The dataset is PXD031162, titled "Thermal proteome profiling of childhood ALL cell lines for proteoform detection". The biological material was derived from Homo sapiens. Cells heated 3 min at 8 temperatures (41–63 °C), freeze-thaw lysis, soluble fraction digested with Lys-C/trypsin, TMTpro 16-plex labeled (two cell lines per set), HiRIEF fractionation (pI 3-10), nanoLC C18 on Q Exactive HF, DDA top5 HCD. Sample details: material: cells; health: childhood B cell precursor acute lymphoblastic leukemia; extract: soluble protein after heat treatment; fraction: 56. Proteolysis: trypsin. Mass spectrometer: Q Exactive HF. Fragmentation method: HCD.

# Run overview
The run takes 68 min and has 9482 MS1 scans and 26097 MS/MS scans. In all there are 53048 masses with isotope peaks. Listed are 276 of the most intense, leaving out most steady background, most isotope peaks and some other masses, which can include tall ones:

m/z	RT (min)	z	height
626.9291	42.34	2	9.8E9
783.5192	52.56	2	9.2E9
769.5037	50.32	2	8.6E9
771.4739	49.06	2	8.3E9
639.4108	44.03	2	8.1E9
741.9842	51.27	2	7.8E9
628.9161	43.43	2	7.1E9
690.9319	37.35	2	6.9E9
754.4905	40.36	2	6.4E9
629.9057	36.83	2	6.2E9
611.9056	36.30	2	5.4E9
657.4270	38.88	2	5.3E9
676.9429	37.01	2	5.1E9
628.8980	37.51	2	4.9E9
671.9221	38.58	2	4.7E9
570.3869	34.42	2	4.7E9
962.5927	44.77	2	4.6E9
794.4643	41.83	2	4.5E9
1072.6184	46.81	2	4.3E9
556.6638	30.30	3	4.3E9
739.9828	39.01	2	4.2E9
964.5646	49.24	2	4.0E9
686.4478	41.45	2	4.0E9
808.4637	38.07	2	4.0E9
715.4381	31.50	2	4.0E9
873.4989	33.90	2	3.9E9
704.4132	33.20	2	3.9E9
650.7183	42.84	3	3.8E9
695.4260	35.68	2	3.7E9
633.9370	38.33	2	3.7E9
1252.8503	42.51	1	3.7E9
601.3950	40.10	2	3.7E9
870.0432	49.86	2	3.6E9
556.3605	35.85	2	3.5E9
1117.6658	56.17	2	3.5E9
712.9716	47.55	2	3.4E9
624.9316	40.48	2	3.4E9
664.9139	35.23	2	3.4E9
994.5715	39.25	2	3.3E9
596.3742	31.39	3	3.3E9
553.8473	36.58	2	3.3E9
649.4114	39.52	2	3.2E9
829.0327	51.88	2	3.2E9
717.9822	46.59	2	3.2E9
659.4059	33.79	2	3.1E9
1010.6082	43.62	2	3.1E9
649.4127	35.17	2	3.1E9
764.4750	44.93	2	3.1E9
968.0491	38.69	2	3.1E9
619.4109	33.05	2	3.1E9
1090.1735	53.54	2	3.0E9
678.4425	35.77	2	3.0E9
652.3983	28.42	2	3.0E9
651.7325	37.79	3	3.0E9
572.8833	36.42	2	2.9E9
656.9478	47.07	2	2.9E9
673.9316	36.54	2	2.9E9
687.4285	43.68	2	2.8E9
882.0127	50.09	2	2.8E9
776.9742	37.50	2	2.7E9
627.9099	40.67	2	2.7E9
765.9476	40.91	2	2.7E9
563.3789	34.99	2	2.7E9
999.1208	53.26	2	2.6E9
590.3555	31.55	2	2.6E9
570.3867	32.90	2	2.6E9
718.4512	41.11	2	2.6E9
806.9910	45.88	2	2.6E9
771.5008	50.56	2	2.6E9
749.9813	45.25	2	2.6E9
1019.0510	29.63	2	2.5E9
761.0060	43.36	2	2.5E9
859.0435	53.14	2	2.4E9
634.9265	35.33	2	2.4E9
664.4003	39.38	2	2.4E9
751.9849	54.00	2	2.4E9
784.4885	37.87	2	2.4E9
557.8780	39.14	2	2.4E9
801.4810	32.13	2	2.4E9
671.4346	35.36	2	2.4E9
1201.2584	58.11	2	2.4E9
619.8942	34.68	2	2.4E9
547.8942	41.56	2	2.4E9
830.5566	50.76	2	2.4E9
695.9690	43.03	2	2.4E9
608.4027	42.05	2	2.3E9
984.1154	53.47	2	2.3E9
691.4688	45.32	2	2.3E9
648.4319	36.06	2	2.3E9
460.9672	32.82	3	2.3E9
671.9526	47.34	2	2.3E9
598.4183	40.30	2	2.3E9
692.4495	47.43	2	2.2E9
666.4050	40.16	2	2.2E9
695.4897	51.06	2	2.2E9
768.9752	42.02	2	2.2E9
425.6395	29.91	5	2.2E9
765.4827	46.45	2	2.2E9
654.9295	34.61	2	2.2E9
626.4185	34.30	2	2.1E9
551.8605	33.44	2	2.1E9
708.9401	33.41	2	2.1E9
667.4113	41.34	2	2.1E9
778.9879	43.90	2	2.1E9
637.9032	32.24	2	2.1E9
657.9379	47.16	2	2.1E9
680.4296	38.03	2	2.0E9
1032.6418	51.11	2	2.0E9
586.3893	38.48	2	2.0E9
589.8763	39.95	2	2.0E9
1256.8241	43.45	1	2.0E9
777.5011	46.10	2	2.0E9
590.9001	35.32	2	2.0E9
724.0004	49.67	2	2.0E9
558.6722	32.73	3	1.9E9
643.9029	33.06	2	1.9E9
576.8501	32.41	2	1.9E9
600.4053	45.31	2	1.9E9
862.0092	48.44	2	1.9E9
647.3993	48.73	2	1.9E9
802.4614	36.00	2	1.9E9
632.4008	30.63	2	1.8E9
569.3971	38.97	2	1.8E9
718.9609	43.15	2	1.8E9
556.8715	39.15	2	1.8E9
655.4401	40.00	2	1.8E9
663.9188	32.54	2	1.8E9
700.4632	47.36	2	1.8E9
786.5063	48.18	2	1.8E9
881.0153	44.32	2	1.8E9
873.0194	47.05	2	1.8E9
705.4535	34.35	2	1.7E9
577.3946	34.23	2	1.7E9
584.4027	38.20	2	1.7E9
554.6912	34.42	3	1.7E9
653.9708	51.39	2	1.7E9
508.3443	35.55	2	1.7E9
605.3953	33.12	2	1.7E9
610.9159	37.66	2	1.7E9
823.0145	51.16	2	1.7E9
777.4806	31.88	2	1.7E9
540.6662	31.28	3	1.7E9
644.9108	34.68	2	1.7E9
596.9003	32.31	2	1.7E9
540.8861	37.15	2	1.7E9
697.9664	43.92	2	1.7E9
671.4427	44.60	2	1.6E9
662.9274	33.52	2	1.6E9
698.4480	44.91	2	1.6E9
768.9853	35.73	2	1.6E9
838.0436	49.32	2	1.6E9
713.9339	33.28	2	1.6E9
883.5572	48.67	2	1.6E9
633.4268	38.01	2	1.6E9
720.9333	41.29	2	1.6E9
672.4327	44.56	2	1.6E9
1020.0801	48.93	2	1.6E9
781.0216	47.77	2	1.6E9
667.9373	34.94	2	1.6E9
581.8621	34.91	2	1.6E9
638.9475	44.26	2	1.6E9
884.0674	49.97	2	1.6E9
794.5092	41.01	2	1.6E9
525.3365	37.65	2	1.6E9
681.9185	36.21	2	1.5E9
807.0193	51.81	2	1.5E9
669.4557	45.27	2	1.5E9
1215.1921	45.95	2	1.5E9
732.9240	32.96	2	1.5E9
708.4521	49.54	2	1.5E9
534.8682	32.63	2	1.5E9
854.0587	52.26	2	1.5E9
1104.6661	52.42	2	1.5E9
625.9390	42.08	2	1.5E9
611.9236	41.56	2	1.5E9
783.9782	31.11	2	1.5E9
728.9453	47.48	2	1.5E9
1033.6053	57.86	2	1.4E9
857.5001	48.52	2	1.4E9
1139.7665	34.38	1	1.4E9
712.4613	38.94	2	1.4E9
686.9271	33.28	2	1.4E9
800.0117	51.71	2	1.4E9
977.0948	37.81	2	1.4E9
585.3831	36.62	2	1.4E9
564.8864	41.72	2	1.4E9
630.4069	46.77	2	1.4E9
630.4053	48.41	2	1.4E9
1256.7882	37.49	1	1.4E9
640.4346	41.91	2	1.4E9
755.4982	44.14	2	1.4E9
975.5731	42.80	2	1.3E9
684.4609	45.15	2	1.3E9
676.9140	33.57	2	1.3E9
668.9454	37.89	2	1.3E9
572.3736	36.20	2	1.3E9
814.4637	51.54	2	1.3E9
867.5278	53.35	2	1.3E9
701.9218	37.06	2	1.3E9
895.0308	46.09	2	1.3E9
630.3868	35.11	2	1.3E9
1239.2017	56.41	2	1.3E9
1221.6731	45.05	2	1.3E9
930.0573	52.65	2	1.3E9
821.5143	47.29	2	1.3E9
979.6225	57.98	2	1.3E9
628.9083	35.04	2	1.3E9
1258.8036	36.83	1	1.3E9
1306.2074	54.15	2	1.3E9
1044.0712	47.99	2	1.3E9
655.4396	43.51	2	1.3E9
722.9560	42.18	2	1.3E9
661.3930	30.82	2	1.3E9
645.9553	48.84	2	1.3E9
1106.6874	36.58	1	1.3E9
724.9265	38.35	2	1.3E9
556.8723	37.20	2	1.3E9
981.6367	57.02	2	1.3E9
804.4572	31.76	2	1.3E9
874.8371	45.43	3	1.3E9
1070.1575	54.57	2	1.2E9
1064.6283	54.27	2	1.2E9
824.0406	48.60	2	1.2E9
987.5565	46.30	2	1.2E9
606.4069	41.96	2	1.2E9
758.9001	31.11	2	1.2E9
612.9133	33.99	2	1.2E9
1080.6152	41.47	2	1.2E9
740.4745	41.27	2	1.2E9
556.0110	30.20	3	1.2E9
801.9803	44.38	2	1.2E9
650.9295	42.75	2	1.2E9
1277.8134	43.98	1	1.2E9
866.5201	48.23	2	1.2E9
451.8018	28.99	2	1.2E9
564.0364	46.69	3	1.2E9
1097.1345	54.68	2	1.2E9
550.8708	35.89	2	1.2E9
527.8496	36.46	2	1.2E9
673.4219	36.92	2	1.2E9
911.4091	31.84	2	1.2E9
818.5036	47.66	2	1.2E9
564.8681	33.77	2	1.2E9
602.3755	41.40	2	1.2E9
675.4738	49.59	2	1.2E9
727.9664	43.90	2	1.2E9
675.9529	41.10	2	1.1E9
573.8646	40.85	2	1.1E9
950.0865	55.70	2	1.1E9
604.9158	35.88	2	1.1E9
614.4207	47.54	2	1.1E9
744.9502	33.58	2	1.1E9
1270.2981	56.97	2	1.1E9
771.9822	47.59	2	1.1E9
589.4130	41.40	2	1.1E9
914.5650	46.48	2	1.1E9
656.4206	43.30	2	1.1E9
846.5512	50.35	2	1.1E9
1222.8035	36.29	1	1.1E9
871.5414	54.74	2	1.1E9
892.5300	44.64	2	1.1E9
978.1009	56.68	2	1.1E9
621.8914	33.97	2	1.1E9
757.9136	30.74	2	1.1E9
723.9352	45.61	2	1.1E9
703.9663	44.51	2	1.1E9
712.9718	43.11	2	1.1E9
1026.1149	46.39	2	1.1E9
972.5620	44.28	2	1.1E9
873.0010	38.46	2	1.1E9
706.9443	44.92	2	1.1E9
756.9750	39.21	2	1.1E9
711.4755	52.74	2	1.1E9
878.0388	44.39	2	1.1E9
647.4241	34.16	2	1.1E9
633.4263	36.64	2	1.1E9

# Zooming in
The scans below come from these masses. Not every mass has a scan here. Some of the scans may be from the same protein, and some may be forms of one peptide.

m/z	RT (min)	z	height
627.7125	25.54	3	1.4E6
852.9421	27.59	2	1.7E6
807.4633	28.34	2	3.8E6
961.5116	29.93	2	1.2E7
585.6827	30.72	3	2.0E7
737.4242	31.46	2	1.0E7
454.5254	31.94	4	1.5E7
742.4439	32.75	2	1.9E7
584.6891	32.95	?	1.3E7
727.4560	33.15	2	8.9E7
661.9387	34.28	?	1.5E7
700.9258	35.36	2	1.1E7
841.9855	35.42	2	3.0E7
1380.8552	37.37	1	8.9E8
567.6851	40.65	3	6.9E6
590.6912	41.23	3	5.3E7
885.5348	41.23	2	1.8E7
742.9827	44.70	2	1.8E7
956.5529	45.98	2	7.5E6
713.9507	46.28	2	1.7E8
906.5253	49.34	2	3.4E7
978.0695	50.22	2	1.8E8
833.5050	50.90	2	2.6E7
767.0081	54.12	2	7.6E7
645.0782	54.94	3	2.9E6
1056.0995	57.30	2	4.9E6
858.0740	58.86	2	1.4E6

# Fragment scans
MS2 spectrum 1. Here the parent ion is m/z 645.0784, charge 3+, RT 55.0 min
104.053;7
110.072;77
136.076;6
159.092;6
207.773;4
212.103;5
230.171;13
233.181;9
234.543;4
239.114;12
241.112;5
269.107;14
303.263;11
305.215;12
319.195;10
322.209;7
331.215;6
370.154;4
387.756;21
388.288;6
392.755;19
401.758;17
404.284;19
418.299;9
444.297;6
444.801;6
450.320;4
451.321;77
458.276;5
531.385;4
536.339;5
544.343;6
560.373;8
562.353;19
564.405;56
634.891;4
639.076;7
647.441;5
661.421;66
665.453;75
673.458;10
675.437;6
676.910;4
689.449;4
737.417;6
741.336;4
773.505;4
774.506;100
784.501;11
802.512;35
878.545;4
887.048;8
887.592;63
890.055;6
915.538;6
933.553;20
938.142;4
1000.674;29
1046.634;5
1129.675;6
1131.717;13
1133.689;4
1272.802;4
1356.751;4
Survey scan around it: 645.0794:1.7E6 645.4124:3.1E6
Candidates:
* (+304.21)-VGTVLLIMHTLK(+304.21)	0.99
Peak assignments: 104.053 = M immonium, 110.072 = H immonium, 239.114 = HT internal, 241.112 = MH-28 internal, 269.107 = MH internal, 305.215 = whole tag, 370.154 = MHT internal, 392.755 = y4-18(2+), 401.758 = y4(2+), 404.284 = b1, 451.321 = y1, 458.276 = y5-18(2+), 544.343 = b3-18, 562.353 = b3, 564.405 = y2, 634.891 = b9(2+), 639.076 = prec-18(3+), 647.441 = y3-18, 661.421 = b4, 665.453 = y3, 774.506 = b5, 784.501 = y4-18, 802.512 = y4, 887.592 = b6, 915.538 = y5-18, 933.553 = y5, 1000.674 = b7, 1046.634 = y6, 1131.717 = b8, 1272.802 = y8

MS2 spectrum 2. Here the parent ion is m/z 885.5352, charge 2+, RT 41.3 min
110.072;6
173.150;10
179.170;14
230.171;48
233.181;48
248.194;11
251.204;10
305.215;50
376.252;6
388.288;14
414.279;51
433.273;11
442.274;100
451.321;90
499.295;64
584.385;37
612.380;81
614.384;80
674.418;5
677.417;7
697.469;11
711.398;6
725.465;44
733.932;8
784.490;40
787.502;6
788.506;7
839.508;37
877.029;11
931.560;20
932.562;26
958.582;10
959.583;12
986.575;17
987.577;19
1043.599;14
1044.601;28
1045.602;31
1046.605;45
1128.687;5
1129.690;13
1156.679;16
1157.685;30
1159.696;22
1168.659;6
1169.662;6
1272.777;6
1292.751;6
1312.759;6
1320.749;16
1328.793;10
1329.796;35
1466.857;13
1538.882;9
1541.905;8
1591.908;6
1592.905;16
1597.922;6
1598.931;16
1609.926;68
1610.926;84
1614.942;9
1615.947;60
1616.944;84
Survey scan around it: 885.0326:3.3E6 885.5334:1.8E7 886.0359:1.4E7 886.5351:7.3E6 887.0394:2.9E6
Candidates:
* (+304.21)-HGLINFGIYK(+304.21)	0.99
Peak assignments: 110.072 = H immonium, 305.215 = whole tag, 414.279 = a1, 442.274 = b1, 451.321 = y1, 499.295 = b2, 584.385 = a3, 612.380 = b3, 614.384 = y2, 697.469 = a4, 725.465 = b4, 784.490 = y4, 839.508 = b5, 931.560 = y5, 958.582 = a6, 959.583 = a6 isotope, 986.575 = b6, 987.577 = b6 isotope, 1043.599 = b7, 1045.602 = y6, 1128.687 = a8, 1156.679 = b8, 1328.793 = y9

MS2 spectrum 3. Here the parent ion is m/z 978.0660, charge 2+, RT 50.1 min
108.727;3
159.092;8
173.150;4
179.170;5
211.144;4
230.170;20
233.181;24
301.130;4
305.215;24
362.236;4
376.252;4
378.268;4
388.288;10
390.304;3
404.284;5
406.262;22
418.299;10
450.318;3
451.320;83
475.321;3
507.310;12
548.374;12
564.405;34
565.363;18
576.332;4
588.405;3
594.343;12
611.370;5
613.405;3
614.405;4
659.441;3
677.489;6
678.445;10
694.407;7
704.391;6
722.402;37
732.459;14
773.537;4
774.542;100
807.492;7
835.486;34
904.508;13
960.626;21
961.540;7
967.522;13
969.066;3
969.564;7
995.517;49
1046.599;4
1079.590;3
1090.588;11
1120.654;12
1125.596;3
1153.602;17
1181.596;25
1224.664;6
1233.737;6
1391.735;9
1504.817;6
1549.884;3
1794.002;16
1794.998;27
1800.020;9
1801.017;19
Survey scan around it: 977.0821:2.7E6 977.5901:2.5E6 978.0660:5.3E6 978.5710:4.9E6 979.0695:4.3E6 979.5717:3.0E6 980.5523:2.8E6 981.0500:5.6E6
Candidates:
* (+304.21)-TTSQLC(+57.02)WPLLK(+304.21)	0.99
Peak assignments: 159.092 = W immonium, 211.144 = PL internal, 305.215 = whole tag, 378.268 = a1, 406.262 = b1, 451.320 = y1, 507.310 = b2, 564.405 = y2, 576.332 = b3-18, 594.343 = b3, 677.489 = y3, 694.407 = a4, 704.391 = b4-18, 722.402 = b4, 774.542 = y4, 807.492 = a5, 835.486 = b5, 960.626 = y5, 967.522 = a6, 969.066 = prec-18(2+), 969.564 = prec-17(2+), 995.517 = b6, 1120.654 = y6, 1153.602 = a7, 1181.596 = b7, 1233.737 = y7, 1391.735 = b9, 1504.817 = b10, 1549.884 = y10

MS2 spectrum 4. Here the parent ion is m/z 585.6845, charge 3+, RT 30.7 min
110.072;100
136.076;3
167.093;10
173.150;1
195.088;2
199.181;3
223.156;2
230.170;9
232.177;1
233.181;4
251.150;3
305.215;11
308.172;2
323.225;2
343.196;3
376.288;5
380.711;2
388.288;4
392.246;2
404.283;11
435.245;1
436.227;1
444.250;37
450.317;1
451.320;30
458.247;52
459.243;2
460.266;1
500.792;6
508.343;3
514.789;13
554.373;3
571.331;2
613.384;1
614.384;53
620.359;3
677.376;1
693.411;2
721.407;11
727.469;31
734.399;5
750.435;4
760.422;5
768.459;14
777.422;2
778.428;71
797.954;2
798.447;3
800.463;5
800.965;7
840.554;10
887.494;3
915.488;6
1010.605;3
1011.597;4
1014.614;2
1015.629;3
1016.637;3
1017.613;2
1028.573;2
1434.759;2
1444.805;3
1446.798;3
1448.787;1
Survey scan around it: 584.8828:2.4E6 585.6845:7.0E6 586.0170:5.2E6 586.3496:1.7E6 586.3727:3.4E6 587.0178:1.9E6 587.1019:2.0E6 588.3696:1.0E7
Candidates:
* (+304.21)-SSLEGHIYLK(+304.21)	0.50
* (+304.21)-SSLEGHILYK(+304.21)	0.45
These differ by one swap of neighbours.
Peak assignments (first sequence): 110.072 = H immonium, 136.076 = Y immonium, 167.093 = GH-28 internal, 195.088 = GH internal, 223.156 = HI-28 internal, 251.150 = HI internal, 305.215 = whole tag, 308.172 = GHI internal, 392.246 = b1, 451.320 = y1, 458.247 = b6(2+), 514.789 = b7(2+), 693.411 = a4, 721.407 = b4, 727.469 = y3, 750.435 = a5, 760.422 = b5-18, 778.428 = b5, 840.554 = y4, 887.494 = a6, 915.488 = b6, 1017.613 = y6-17, 1028.573 = b7

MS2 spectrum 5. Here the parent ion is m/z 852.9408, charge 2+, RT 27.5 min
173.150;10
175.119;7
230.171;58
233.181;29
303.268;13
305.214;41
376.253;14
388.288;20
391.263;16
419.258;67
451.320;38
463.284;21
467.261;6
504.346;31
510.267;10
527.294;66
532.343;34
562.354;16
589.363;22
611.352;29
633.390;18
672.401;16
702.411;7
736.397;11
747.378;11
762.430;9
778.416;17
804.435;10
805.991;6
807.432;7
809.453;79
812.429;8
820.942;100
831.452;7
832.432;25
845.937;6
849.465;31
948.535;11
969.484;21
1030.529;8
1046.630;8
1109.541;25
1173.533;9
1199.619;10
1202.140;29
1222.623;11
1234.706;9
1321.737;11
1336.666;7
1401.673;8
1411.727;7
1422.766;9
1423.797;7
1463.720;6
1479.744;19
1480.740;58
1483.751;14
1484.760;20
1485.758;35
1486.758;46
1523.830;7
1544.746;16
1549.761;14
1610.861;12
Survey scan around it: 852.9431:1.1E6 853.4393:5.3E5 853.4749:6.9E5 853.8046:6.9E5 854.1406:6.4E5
Candidates:
* (+304.21)-NIGM(+15.99)C(+57.02)PTC(+57.02)K(+304.21)	0.99
Peak assignments: 305.214 = whole tag, 391.263 = a1, 419.258 = b1, 451.320 = y1, 504.346 = a2, 532.343 = b2, 589.363 = b3, 611.352 = y2, 672.401 = b4-64, 736.397 = b4, 809.453 = y4, 820.942 = prec-64(2+), 832.432 = b5-64, 969.484 = y5, 1030.529 = b7-64, 1109.541 = y7-64, 1173.533 = y7, 1222.623 = y8-64
Likely interfering peptide: (+304.21)-ASVASEVSTTSSTSK(+304.21)PPTGR, charge 3, m/z 853.47; its peaks: 175.119 = y1, 463.284 = b2, 527.294 = y5, 562.354 = b3, 633.390 = b4, 849.465 = b6, 948.535 = b7, 1046.630 = y7, 1234.706 = y9, 1321.737 = y10, 1411.727 = b12, 1523.830 = y12, 1610.861 = y13

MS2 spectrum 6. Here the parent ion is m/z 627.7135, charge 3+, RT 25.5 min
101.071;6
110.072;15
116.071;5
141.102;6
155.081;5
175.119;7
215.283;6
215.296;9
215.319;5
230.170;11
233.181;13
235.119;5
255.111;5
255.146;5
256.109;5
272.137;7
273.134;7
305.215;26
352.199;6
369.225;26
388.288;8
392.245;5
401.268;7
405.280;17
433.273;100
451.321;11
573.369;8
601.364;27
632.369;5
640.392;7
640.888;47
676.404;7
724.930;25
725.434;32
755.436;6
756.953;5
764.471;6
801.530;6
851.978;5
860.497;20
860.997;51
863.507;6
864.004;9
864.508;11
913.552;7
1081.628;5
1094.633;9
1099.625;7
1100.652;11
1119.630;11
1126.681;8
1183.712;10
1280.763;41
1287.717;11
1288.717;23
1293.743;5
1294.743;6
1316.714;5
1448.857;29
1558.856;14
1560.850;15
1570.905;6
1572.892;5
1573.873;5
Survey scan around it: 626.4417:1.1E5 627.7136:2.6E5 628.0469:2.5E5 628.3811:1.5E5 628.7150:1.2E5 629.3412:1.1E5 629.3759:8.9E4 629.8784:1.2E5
Candidates:
* (+304.21)-QPAPGPVEK(+304.21)PPR	0.99
Peak assignments: 101.071 = Q immonium, 155.081 = PG internal, 175.119 = y1, 255.146 = y2-17, 305.215 = whole tag, 352.199 = y3-17, 369.225 = y3, 401.268 = y4(2+), 405.280 = a1, 433.273 = b1, 573.369 = a3, 601.364 = b3, 632.369 = y9-17(2+), 640.888 = y9(2+), 676.404 = y10(2+), 724.930 = y11(2+), 725.434 = y11(2+) isotope, 755.436 = b5, 756.953 = b9(2+), 801.530 = y4, 913.552 = y5-17, 1126.681 = y7, 1183.712 = y8, 1280.763 = y9, 1448.857 = y11

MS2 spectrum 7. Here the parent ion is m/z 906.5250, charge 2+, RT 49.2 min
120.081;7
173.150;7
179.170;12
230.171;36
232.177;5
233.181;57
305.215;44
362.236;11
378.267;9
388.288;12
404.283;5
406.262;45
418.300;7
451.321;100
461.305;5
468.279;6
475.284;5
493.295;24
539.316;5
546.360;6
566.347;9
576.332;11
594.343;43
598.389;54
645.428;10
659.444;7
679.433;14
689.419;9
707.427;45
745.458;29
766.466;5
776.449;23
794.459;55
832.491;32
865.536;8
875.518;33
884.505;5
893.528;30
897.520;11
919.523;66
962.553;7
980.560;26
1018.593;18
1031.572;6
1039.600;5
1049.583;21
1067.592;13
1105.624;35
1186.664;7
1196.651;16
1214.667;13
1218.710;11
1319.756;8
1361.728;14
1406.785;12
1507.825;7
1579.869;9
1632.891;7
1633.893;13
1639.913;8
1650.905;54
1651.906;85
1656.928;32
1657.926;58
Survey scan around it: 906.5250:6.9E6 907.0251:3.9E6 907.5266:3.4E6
Candidates:
* (+304.21)-TSTLSVSSFFK(+304.21)	0.99
Peak assignments: 120.081 = F immonium, 305.215 = whole tag, 378.267 = a1, 406.262 = b1, 451.321 = y1, 475.284 = b2-18, 493.295 = b2, 566.347 = a3, 576.332 = b3-18, 594.343 = b3, 598.389 = y2, 679.433 = a4, 689.419 = b4-18, 707.427 = b4, 745.458 = y3, 766.466 = a5, 776.449 = b5-18, 794.459 = b5, 832.491 = y4, 865.536 = a6, 875.518 = b6-18, 893.528 = b6, 897.520 = prec-18(2+), 919.523 = y5, 962.553 = b7-18, 980.560 = b7, 1018.593 = y6, 1039.600 = a8, 1049.583 = b8-18, 1067.592 = b8, 1105.624 = y7, 1186.664 = a9, 1196.651 = b9-18, 1214.667 = b9, 1218.710 = y8, 1319.756 = y9, 1361.728 = b10, 1406.785 = y10

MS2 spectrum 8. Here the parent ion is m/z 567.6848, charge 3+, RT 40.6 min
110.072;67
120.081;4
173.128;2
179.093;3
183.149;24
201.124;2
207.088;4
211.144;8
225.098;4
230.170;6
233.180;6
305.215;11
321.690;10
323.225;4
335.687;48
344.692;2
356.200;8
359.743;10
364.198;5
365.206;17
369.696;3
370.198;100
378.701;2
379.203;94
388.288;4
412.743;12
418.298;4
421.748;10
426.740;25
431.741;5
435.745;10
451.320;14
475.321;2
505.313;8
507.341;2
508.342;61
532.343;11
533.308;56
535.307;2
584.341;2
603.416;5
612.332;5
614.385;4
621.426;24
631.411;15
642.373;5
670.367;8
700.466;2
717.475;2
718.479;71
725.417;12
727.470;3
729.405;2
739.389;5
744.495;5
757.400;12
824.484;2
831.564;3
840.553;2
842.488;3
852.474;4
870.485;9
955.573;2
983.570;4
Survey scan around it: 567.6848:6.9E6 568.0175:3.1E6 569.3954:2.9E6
Candidates:
* (+304.21)-PMHSLIPLGK(+304.21)	0.99
Peak assignments: 110.072 = H immonium, 173.128 = SL-28 internal, 183.149 = IP-28 internal, 201.124 = SL internal, 207.088 = HS-18 internal, 211.144 = IP internal, 225.098 = HS internal, 305.215 = whole tag, 335.687 = b3(2+), 359.743 = y4(2+), 370.198 = b4-18(2+), 379.203 = b4(2+), 426.740 = b5-18(2+), 435.745 = b5(2+), 451.320 = y1, 505.313 = a2, 507.341 = y7-18(2+), 508.342 = y2, 533.308 = b2, 603.416 = y3-18, 621.426 = y3, 642.373 = a3, 670.367 = b3, 700.466 = y4-18, 718.479 = y4, 729.405 = a4, 739.389 = b4-18, 757.400 = b4, 831.564 = y5, 842.488 = a5, 852.474 = b5-18, 870.485 = b5, 955.573 = a6, 983.570 = b6

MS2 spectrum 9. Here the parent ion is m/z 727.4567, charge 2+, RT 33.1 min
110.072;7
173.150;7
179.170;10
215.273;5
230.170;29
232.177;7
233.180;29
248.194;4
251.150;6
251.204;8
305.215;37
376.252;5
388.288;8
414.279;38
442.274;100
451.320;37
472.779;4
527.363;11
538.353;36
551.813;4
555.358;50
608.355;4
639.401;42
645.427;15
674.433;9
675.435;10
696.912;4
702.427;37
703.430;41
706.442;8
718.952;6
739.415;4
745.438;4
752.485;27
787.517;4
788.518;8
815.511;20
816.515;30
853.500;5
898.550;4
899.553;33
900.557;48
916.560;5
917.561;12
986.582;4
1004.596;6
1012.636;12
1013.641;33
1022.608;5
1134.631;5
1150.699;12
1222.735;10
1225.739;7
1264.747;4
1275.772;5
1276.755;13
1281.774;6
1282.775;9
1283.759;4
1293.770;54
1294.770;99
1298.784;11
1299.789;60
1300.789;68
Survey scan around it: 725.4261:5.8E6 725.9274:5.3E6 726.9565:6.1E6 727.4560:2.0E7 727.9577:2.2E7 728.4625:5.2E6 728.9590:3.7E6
Candidates:
* (+304.21)-HLFLTSK(+304.21)	0.99
Peak assignments: 110.072 = H immonium, 305.215 = whole tag, 414.279 = a1, 442.274 = b1, 451.320 = y1, 527.363 = a2, 538.353 = y2, 555.358 = b2, 639.401 = y3, 674.433 = a3, 702.427 = b3, 752.485 = y4, 787.517 = a4, 815.511 = b4, 898.550 = b5-18, 899.553 = y5, 916.560 = b5, 1012.636 = y6

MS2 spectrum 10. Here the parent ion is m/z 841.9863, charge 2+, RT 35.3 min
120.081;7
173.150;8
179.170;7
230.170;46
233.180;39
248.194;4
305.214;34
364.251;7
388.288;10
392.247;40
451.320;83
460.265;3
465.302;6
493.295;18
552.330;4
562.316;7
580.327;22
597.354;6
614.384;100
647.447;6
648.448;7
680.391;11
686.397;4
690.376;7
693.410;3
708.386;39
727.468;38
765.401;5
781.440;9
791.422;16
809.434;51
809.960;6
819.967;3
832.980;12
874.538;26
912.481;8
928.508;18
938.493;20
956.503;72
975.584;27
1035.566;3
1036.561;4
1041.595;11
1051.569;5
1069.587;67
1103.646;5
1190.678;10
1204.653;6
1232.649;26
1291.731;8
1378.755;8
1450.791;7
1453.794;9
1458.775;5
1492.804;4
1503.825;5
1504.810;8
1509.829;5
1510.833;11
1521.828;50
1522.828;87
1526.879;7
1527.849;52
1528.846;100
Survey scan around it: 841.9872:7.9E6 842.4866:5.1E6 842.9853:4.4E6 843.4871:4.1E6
Candidates:
* (+304.21)-STSQTFIYK(+304.21)	0.99
Peak assignments: 120.081 = F immonium, 305.214 = whole tag, 364.251 = a1, 392.247 = b1, 451.320 = y1, 465.302 = a2, 493.295 = b2, 552.330 = y6(2+), 562.316 = b3-18, 580.327 = b3, 597.354 = y2-17, 614.384 = y2, 680.391 = a4, 690.376 = b4-18, 708.386 = b4, 727.468 = y3, 781.440 = a5, 791.422 = b5-18, 809.434 = b5, 832.980 = prec-18(2+), 874.538 = y4, 928.508 = a6, 938.493 = b6-18, 956.503 = b6, 975.584 = y5, 1041.595 = a7, 1051.569 = b7-18, 1069.587 = b7, 1103.646 = y6, 1190.678 = y7, 1204.653 = a8, 1232.649 = b8, 1291.731 = y8

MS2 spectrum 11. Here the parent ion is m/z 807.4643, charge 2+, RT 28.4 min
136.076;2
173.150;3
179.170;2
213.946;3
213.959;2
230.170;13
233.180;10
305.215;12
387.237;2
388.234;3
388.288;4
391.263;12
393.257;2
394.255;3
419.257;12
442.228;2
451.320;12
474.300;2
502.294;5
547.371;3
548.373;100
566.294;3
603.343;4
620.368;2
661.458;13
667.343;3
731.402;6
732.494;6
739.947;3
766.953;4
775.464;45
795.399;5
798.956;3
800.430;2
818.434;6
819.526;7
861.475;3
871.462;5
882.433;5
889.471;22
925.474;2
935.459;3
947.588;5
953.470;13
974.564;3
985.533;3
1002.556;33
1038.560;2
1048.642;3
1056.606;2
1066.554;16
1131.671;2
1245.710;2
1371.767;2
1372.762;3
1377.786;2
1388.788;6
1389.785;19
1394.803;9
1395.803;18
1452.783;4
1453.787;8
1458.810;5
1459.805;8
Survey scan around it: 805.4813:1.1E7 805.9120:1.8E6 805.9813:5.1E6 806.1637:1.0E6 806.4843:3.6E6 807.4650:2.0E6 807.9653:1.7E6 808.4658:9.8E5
Candidates:
* (+304.21)-NM(+15.99)TQSALPK(+304.21)	0.99
Peak assignments: 305.215 = whole tag, 391.263 = a1, 419.257 = b1, 451.320 = y1, 474.300 = y6(2+), 502.294 = b2-64, 548.373 = y2, 566.294 = b2, 603.343 = b3-64, 661.458 = y3, 667.343 = b3, 731.402 = b4-64, 732.494 = y4, 775.464 = prec-64(2+), 795.399 = b4, 798.956 = prec-17(2+), 818.434 = b5-64, 819.526 = y5, 882.433 = b5, 889.471 = b6-64, 925.474 = a6, 935.459 = b6-18, 947.588 = y6, 953.470 = b6, 1002.556 = b7-64, 1038.560 = a7, 1048.642 = y7, 1066.554 = b7, 1131.671 = y8-64

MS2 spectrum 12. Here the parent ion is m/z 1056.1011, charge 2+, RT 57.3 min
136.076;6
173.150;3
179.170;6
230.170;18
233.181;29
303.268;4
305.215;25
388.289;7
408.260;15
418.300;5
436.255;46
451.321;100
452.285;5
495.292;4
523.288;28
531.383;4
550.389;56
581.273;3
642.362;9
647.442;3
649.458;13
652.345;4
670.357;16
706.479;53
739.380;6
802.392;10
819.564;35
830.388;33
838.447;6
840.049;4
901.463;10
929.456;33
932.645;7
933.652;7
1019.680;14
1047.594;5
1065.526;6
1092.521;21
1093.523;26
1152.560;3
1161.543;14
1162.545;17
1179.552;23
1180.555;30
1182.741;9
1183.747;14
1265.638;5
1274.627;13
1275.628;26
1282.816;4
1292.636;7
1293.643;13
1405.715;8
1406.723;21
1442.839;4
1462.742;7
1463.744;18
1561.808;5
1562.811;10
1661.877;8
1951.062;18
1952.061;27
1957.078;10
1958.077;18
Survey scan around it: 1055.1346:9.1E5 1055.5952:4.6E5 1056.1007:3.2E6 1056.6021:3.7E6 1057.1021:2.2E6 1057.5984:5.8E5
Candidates:
* (+304.21)-MSFC(+57.02)VYSILGVVK(+304.21)	0.99
Peak assignments: 136.076 = Y immonium, 305.215 = whole tag, 408.260 = a1, 436.255 = b1, 451.321 = y1, 495.292 = a2, 523.288 = b2, 550.389 = y2, 642.362 = a3, 649.458 = y3, 652.345 = b3-18, 670.357 = b3, 706.479 = y4, 802.392 = a4, 819.564 = y5, 830.388 = b4, 901.463 = a5, 929.456 = b5, 932.645 = y6, 933.652 = y6 isotope, 1019.680 = y7, 1047.594 = prec-17(2+), 1092.521 = b6, 1093.523 = b6 isotope, 1161.543 = b7-18, 1162.545 = b7-18 isotope, 1179.552 = b7, 1180.555 = b7 isotope, 1182.741 = y8, 1274.627 = b8-18, 1292.636 = b8, 1405.715 = b9, 1462.742 = b10, 1561.808 = b11

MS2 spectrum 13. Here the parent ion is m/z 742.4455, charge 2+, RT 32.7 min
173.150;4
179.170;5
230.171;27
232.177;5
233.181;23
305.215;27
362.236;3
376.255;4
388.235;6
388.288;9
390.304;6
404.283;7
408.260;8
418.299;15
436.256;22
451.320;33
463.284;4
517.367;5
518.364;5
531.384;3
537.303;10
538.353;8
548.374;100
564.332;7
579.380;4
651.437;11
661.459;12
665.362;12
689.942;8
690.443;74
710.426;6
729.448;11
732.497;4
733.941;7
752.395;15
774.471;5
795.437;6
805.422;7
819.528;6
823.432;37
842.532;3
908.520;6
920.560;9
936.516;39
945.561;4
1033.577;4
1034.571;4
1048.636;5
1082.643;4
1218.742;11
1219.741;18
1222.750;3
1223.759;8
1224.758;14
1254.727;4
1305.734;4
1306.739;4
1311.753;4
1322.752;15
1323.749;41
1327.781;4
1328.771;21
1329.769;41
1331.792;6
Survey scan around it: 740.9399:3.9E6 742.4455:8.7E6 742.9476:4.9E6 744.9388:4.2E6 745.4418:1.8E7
Against scan 11, this peptide measures about 130.04 Da lighter. The peaks in common include that scan's y1, y2, y3, y4, y5 and y7. Shifted by that mass: scan 11's b2 to 436.256 (b1 here), b3 to 537.303 (b2 here), b4 to 665.362 (b3 here), b5 to 752.395 (b4 here), b6 to 823.432 (b5 here).
Candidates:
* (+304.21)-MTQSALPK(+304.21)	0.99
Peak assignments: 305.215 = whole tag, 408.260 = a1, 436.256 = b1, 451.320 = y1, 537.303 = b2, 548.374 = y2, 661.459 = y3, 665.362 = b3, 732.497 = y4, 752.395 = b4, 795.437 = a5, 805.422 = b5-18, 819.528 = y5, 823.432 = b5, 908.520 = a6, 936.516 = b6, 1033.577 = b7, 1034.571 = b7 isotope, 1048.636 = y7

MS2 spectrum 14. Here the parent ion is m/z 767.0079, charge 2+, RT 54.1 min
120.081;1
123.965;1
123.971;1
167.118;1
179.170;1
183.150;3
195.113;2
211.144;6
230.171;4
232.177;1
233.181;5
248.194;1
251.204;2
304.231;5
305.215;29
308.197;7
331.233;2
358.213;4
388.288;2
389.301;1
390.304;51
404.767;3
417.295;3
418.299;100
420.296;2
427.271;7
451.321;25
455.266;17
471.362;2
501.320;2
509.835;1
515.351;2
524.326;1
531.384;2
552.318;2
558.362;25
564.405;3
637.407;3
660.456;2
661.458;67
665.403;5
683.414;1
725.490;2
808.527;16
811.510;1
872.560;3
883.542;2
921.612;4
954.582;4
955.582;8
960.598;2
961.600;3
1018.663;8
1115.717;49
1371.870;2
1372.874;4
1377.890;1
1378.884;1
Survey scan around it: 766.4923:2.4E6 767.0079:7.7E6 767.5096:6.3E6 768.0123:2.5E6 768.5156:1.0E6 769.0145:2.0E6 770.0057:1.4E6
Candidates:
* (+304.21)-IPPLFPIK(+304.21)	0.99
Peak assignments: 120.081 = F immonium, 167.118 = PP-28 internal, 183.150 = PL-28 internal, 195.113 = PP internal, 211.144 = PL internal, 305.215 = whole tag, 308.197 = PPL internal, 358.213 = PLF internal, 390.304 = a1, 404.767 = y4(2+), 418.299 = b1, 451.321 = y1, 455.266 = PPLF internal, 501.320 = y6-17(2+), 509.835 = y6(2+), 515.351 = b2, 552.318 = PPLFP internal, 558.362 = y7(2+), 564.405 = y2, 661.458 = y3, 665.403 = PPLFPI internal, 725.490 = b4, 808.527 = y4, 872.560 = b5, 921.612 = y5, 1018.663 = y6, 1115.717 = y7

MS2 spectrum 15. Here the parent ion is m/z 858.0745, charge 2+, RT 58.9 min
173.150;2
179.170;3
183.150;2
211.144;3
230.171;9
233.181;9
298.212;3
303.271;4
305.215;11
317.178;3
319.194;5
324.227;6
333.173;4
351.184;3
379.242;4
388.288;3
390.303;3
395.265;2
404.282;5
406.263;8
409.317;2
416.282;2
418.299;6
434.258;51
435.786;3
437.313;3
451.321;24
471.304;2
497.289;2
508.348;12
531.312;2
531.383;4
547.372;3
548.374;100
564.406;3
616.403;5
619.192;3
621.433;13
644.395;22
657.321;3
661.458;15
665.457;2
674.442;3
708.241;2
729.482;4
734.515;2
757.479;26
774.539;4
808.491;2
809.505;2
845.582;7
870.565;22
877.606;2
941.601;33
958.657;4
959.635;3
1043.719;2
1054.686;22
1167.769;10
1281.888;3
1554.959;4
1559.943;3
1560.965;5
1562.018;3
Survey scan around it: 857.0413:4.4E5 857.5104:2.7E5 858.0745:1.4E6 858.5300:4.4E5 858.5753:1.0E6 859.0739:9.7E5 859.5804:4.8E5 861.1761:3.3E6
Candidates: unassigned

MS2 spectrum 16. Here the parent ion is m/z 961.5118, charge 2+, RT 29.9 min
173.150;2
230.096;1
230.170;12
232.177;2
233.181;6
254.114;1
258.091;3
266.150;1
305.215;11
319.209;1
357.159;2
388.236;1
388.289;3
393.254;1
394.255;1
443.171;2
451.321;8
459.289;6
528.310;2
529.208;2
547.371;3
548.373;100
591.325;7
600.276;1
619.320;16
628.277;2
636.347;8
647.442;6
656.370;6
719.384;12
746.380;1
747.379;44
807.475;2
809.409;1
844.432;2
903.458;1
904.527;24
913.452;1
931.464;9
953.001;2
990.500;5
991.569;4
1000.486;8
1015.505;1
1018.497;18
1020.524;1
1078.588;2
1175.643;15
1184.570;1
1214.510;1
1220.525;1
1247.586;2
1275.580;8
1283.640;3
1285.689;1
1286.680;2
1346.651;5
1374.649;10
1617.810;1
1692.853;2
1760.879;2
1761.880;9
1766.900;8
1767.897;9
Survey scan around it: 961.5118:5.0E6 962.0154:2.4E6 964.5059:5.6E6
Candidates:
* (+304.21)-PGC(+57.02)QPSSPC(+57.02)VPK(+304.21)	0.99
Peak assignments: 230.096 = PC(+57.02)-28 internal, 258.091 = PC(+57.02) internal, 305.215 = whole tag, 357.159 = PC(+57.02)V internal, 443.171 = GC(+57.02)QP internal, 451.321 = y1, 459.289 = b2, 529.208 = PSSPC(+57.02) internal, 548.373 = y2, 591.325 = a3, 619.320 = b3, 628.277 = PSSPC(+57.02)V internal, 647.442 = y3, 719.384 = a4, 747.379 = b4, 807.475 = y4, 844.432 = b5, 904.527 = y5, 913.452 = b6-18, 931.464 = b6, 953.001 = prec-17(2+), 990.500 = a7, 1000.486 = b7-18, 1018.497 = b7, 1078.588 = y7, 1175.643 = y8, 1247.586 = a9, 1275.580 = b9, 1285.689 = y9-18, 1286.680 = y9-17, 1346.651 = a10, 1374.649 = b10

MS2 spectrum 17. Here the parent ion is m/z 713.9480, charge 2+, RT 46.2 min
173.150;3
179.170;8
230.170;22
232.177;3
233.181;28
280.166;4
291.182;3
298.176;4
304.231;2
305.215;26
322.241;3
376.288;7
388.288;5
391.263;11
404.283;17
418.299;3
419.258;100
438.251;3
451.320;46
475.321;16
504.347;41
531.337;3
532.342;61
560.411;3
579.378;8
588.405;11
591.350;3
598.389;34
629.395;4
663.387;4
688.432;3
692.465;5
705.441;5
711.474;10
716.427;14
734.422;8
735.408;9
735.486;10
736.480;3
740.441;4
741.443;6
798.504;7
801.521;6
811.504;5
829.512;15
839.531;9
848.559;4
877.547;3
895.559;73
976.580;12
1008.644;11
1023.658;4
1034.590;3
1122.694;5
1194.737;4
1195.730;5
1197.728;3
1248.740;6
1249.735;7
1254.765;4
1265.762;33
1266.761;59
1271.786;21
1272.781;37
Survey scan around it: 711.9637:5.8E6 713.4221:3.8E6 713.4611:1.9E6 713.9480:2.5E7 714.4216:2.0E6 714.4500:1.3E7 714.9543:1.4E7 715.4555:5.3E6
Candidates:
* (+304.21)-NLPSLFK(+304.21)	0.99
Peak assignments: 280.166 = LPS-18 internal, 298.176 = LPS internal, 305.215 = whole tag, 391.263 = a1, 419.258 = b1, 451.320 = y1, 504.347 = a2, 532.342 = b2, 598.389 = y2, 629.395 = b3, 688.432 = a4, 705.441 = prec-17(2+), 711.474 = y3, 716.427 = b4, 798.504 = y4, 801.521 = a5, 811.504 = b5-18, 829.512 = b5, 877.547 = y5-18, 895.559 = y5, 976.580 = b6, 1008.644 = y6

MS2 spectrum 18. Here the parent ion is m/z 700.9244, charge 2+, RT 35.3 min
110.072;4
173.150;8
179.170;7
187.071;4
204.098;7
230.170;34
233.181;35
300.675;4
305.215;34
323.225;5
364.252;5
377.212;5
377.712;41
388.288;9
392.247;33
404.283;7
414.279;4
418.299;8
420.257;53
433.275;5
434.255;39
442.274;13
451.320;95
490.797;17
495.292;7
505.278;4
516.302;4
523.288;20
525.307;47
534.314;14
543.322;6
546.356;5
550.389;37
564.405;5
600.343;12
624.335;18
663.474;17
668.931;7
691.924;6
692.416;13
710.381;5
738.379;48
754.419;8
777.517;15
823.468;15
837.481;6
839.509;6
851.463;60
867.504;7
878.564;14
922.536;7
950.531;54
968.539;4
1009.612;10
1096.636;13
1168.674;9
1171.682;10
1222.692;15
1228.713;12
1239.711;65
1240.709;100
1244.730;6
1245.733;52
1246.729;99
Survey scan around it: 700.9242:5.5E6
Candidates:
* (+304.21)-SMTNLVK(+304.21)	0.99
Peak assignments: 305.215 = whole tag, 364.252 = a1, 392.247 = b1, 451.320 = y1, 495.292 = a2, 505.278 = b2-18, 523.288 = b2, 550.389 = y2, 624.335 = b3, 663.474 = y3, 691.924 = prec-18(2+), 692.416 = prec-17(2+), 710.381 = a4, 738.379 = b4, 777.517 = y4, 823.468 = a5, 851.463 = b5, 878.564 = y5, 922.536 = a6, 950.531 = b6, 1009.612 = y6

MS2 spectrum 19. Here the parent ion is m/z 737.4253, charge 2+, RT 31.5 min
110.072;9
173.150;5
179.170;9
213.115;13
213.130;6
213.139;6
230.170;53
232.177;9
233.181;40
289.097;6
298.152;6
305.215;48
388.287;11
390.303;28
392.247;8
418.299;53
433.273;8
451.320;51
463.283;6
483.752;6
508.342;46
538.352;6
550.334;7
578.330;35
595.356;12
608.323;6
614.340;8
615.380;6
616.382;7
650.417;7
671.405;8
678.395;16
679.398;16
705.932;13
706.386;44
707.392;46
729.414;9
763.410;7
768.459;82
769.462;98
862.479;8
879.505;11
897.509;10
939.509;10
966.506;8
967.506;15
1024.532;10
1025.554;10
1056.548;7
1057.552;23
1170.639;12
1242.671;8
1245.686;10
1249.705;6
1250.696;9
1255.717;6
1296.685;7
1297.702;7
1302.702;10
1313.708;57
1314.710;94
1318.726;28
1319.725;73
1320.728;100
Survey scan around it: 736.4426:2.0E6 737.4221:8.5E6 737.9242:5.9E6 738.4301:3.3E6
Candidates:
* (+304.21)-LC(+57.02)QPYGK(+304.21)	0.99
Peak assignments: 305.215 = whole tag, 390.303 = a1, 418.299 = b1, 451.320 = y1, 508.342 = y2, 550.334 = a2, 578.330 = b2, 671.405 = y3, 678.395 = a3, 706.386 = b3, 768.459 = y4, 966.506 = b5, 1056.548 = y6

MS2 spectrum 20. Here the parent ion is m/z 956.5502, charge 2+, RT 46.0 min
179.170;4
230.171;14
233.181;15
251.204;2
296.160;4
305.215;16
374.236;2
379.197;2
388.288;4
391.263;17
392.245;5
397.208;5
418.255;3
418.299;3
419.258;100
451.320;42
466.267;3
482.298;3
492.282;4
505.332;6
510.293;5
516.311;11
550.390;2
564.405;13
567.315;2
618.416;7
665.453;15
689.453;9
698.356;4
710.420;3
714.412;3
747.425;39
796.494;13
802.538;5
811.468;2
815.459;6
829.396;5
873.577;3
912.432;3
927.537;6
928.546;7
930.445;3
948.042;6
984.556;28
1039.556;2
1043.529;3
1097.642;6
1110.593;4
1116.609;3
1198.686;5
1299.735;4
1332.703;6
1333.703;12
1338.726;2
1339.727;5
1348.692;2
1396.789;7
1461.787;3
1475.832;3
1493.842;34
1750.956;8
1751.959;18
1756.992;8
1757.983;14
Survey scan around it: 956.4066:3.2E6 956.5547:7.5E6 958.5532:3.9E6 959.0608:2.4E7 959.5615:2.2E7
Candidates:
* (+304.21)-NPPTTIGMMTLK(+304.21)	0.99
Peak assignments: 296.160 = PPT internal, 305.215 = whole tag, 391.263 = a1, 397.208 = PPTT internal, 419.258 = b1, 451.320 = y1, 510.293 = PPTTI internal, 516.311 = b2, 564.405 = y2, 567.315 = PPTTIG internal, 665.453 = y3, 714.412 = b4, 747.425 = y11(2+), 796.494 = y4, 815.459 = b5, 927.537 = y5, 928.546 = b6, 948.042 = prec-17(2+), 984.556 = y6, 1097.642 = y7, 1116.609 = b8, 1198.686 = y8, 1299.735 = y9, 1348.692 = b10, 1396.789 = y10, 1461.787 = b11, 1475.832 = y11-18, 1493.842 = y11

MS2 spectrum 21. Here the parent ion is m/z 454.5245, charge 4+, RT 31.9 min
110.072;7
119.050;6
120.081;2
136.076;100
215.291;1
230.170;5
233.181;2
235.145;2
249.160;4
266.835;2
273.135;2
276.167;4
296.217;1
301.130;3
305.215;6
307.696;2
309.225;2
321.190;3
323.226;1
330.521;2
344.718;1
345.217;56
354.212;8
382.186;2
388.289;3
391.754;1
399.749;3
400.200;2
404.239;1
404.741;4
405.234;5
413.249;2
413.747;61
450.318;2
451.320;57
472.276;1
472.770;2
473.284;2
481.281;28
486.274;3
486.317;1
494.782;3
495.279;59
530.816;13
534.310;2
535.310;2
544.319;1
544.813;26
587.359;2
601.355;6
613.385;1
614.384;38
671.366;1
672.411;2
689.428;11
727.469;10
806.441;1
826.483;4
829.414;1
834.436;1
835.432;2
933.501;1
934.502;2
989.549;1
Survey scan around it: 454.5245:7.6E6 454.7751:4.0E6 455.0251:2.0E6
Candidates:
* (+304.21)-RLN(+0.98)HYVLYK(+304.21)	0.95
Peak assignments: 110.072 = H immonium, 136.076 = Y immonium, 273.135 = HY-28 internal, 276.167 = b4(3+), 301.130 = HY internal, 305.215 = whole tag, 307.696 = y2(2+), 330.521 = b5(3+), 345.217 = b3(2+), 400.200 = HYV internal, 404.741 = b4-18(2+), 405.234 = b4-17(2+), 413.747 = b4(2+), 451.320 = y1, 486.274 = b5-18(2+), 495.279 = b5(2+), 544.813 = b6(2+), 601.355 = b7(2+), 614.384 = y2, 689.428 = b3, 727.469 = y3, 826.483 = b4, 989.549 = b5

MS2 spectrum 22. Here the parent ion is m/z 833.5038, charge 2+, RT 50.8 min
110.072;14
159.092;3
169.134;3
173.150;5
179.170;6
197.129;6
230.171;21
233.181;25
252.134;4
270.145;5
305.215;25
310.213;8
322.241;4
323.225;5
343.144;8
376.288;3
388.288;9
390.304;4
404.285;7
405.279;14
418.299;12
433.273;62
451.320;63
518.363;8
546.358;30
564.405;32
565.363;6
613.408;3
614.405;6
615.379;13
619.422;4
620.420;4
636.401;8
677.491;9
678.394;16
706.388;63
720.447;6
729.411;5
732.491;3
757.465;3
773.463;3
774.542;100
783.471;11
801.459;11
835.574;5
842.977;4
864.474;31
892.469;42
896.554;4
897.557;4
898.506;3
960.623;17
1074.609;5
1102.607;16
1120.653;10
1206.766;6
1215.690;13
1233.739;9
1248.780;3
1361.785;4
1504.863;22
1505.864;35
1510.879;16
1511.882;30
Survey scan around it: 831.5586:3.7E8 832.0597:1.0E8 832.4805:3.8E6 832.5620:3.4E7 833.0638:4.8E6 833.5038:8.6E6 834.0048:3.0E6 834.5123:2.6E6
Relative to scan 3, the neutral mass is about 289.12 Da lighter. Recurring here: that scan's y1, y2, y3, y4, y5, y6 and y7. Moved by the same mass: scan 3's b4 to 433.273 (b1 here), b5 to 546.358 (b2 here), b6 to 706.388 (b3 here), b7 to 892.469 (b4 here), b9 to 1102.607 (b6 here).
Candidates:
* (+304.21)-QLC(+57.02)WPLLK(+304.21)	0.99
Peak assignments: 159.092 = W immonium, 305.215 = whole tag, 405.279 = a1, 433.273 = b1, 451.320 = y1, 518.363 = a2, 546.358 = b2, 564.405 = y2, 677.491 = y3, 678.394 = a3, 706.388 = b3, 774.542 = y4, 864.474 = a4, 892.469 = b4, 960.623 = y5, 1074.609 = a6, 1102.607 = b6, 1120.653 = y6, 1215.690 = b7, 1233.739 = y7

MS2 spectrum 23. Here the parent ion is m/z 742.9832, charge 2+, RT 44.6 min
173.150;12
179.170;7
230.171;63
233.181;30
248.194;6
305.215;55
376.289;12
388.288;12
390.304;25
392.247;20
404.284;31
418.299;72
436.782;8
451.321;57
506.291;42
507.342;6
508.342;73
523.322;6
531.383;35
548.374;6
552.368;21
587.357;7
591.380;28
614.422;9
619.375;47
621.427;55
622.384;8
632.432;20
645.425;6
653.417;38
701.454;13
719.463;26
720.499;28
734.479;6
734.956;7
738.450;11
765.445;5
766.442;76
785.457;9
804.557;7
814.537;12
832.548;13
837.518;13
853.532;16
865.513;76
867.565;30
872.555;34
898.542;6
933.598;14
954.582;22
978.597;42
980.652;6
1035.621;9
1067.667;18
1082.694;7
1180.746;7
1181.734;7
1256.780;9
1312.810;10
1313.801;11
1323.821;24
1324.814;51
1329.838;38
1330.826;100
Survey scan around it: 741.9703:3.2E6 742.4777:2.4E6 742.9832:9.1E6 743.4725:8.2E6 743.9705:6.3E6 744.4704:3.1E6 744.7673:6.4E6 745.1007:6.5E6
Candidates:
* (+304.21)-LLTSITTK(+304.21)	0.99
Peak assignments: 305.215 = whole tag, 390.304 = a1, 418.299 = b1, 451.321 = y1, 531.383 = b2, 552.368 = y2, 614.422 = b3-18, 632.432 = b3, 653.417 = y3, 701.454 = b4-18, 719.463 = b4, 804.557 = a5, 814.537 = b5-18, 832.548 = b5, 853.532 = y5, 933.598 = b6, 954.582 = y6, 1067.667 = y7

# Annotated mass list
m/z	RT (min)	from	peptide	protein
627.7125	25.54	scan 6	(+304.21)-QPAPGPVEK(+304.21)PPR	TERF2
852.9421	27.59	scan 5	(+304.21)-NIGM(+15.99)C(+57.02)PTC(+57.02)K(+304.21)	TRAFD1
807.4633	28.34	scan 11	(+304.21)-NM(+15.99)TQSALPK(+304.21)	OLA1
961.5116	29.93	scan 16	(+304.21)-PGC(+57.02)QPSSPC(+57.02)VPK(+304.21)	TRAFD1
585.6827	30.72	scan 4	(+304.21)-SSLEGHIYLK(+304.21) (uncertain)	ANLN, if the peptide is right
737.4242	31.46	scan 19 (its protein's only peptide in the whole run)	(+304.21)-LC(+57.02)QPYGK(+304.21)	RBMS1 (or a close relative) (rests on one peptide)
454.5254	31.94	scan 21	(+304.21)-RLN(+0.98)HYVLYK(+304.21)	PSMD3
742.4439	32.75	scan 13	(+304.21)-MTQSALPK(+304.21)	OLA1
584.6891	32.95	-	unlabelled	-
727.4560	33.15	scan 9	(+304.21)-HLFLTSK(+304.21)	OLA1
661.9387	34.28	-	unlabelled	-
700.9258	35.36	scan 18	(+304.21)-SMTNLVK(+304.21)	XPO5
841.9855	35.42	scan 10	(+304.21)-STSQTFIYK(+304.21)	KDM1A
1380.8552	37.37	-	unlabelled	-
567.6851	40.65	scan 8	(+304.21)-PMHSLIPLGK(+304.21)	LRBA
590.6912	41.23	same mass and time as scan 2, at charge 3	(+304.21)-HGLINFGIYK(+304.21)	KDM1A
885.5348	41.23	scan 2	(+304.21)-HGLINFGIYK(+304.21)	KDM1A
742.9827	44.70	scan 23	(+304.21)-LLTSITTK(+304.21)	ANLN
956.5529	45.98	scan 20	(+304.21)-NPPTTIGMMTLK(+304.21)	TERF2
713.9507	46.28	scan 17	(+304.21)-NLPSLFK(+304.21)	XPO5
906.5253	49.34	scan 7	(+304.21)-TSTLSVSSFFK(+304.21)	DOCK8
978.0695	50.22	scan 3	(+304.21)-TTSQLC(+57.02)WPLLK(+304.21)	XPO5
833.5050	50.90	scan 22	(+304.21)-QLC(+57.02)WPLLK(+304.21)	XPO5
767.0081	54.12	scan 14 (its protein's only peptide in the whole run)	(+304.21)-IPPLFPIK(+304.21)	BRCA1 (rests on one peptide)
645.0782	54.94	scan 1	(+304.21)-VGTVLLIMHTLK(+304.21)	LRBA
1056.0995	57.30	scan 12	(+304.21)-MSFC(+57.02)VYSILGVVK(+304.21)	XPO5
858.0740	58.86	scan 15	unlabelled	-

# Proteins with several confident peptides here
- Scans 1 and 8: 2 peptides of Lipopolysaccharide-responsive and beige-like anchor protein (LRBA, P50851). These scans cover residues 611-622 and 1474-1483 of its 2863 residues.
- Scans 2 and 10: 2 peptides of Lysine-specific histone demethylase 1A (KDM1A, O60341). These scans cover residues 259-268 and 609-617 of its 852 residues.
- Scans 3, 12, 17, 18 and 22: 5 peptides of Exportin-5 (XPO5, Q9HAV4). These scans cover residues 401-407, 721-733, 1047-1057 and 1174-1180 of its 1204 residues.
- Scans 5 and 16: 2 peptides of TRAF-type zinc finger domain-containing protein 1 (TRAFD1, O14545). These scans cover residues 35-43 and 474-485 of its 582 residues.
- Scans 6 and 20: 2 peptides of Telomeric repeat-binding factor 2 (TERF2, Q15554). These scans cover residues 301-312 and 320-331 of its 542 residues.
- Scans 9, 11 and 13: 3 peptides of Obg-like ATPase 1 (OLA1, Q9NTK5). These scans cover residues 217-223 and 286-294 of its 396 residues.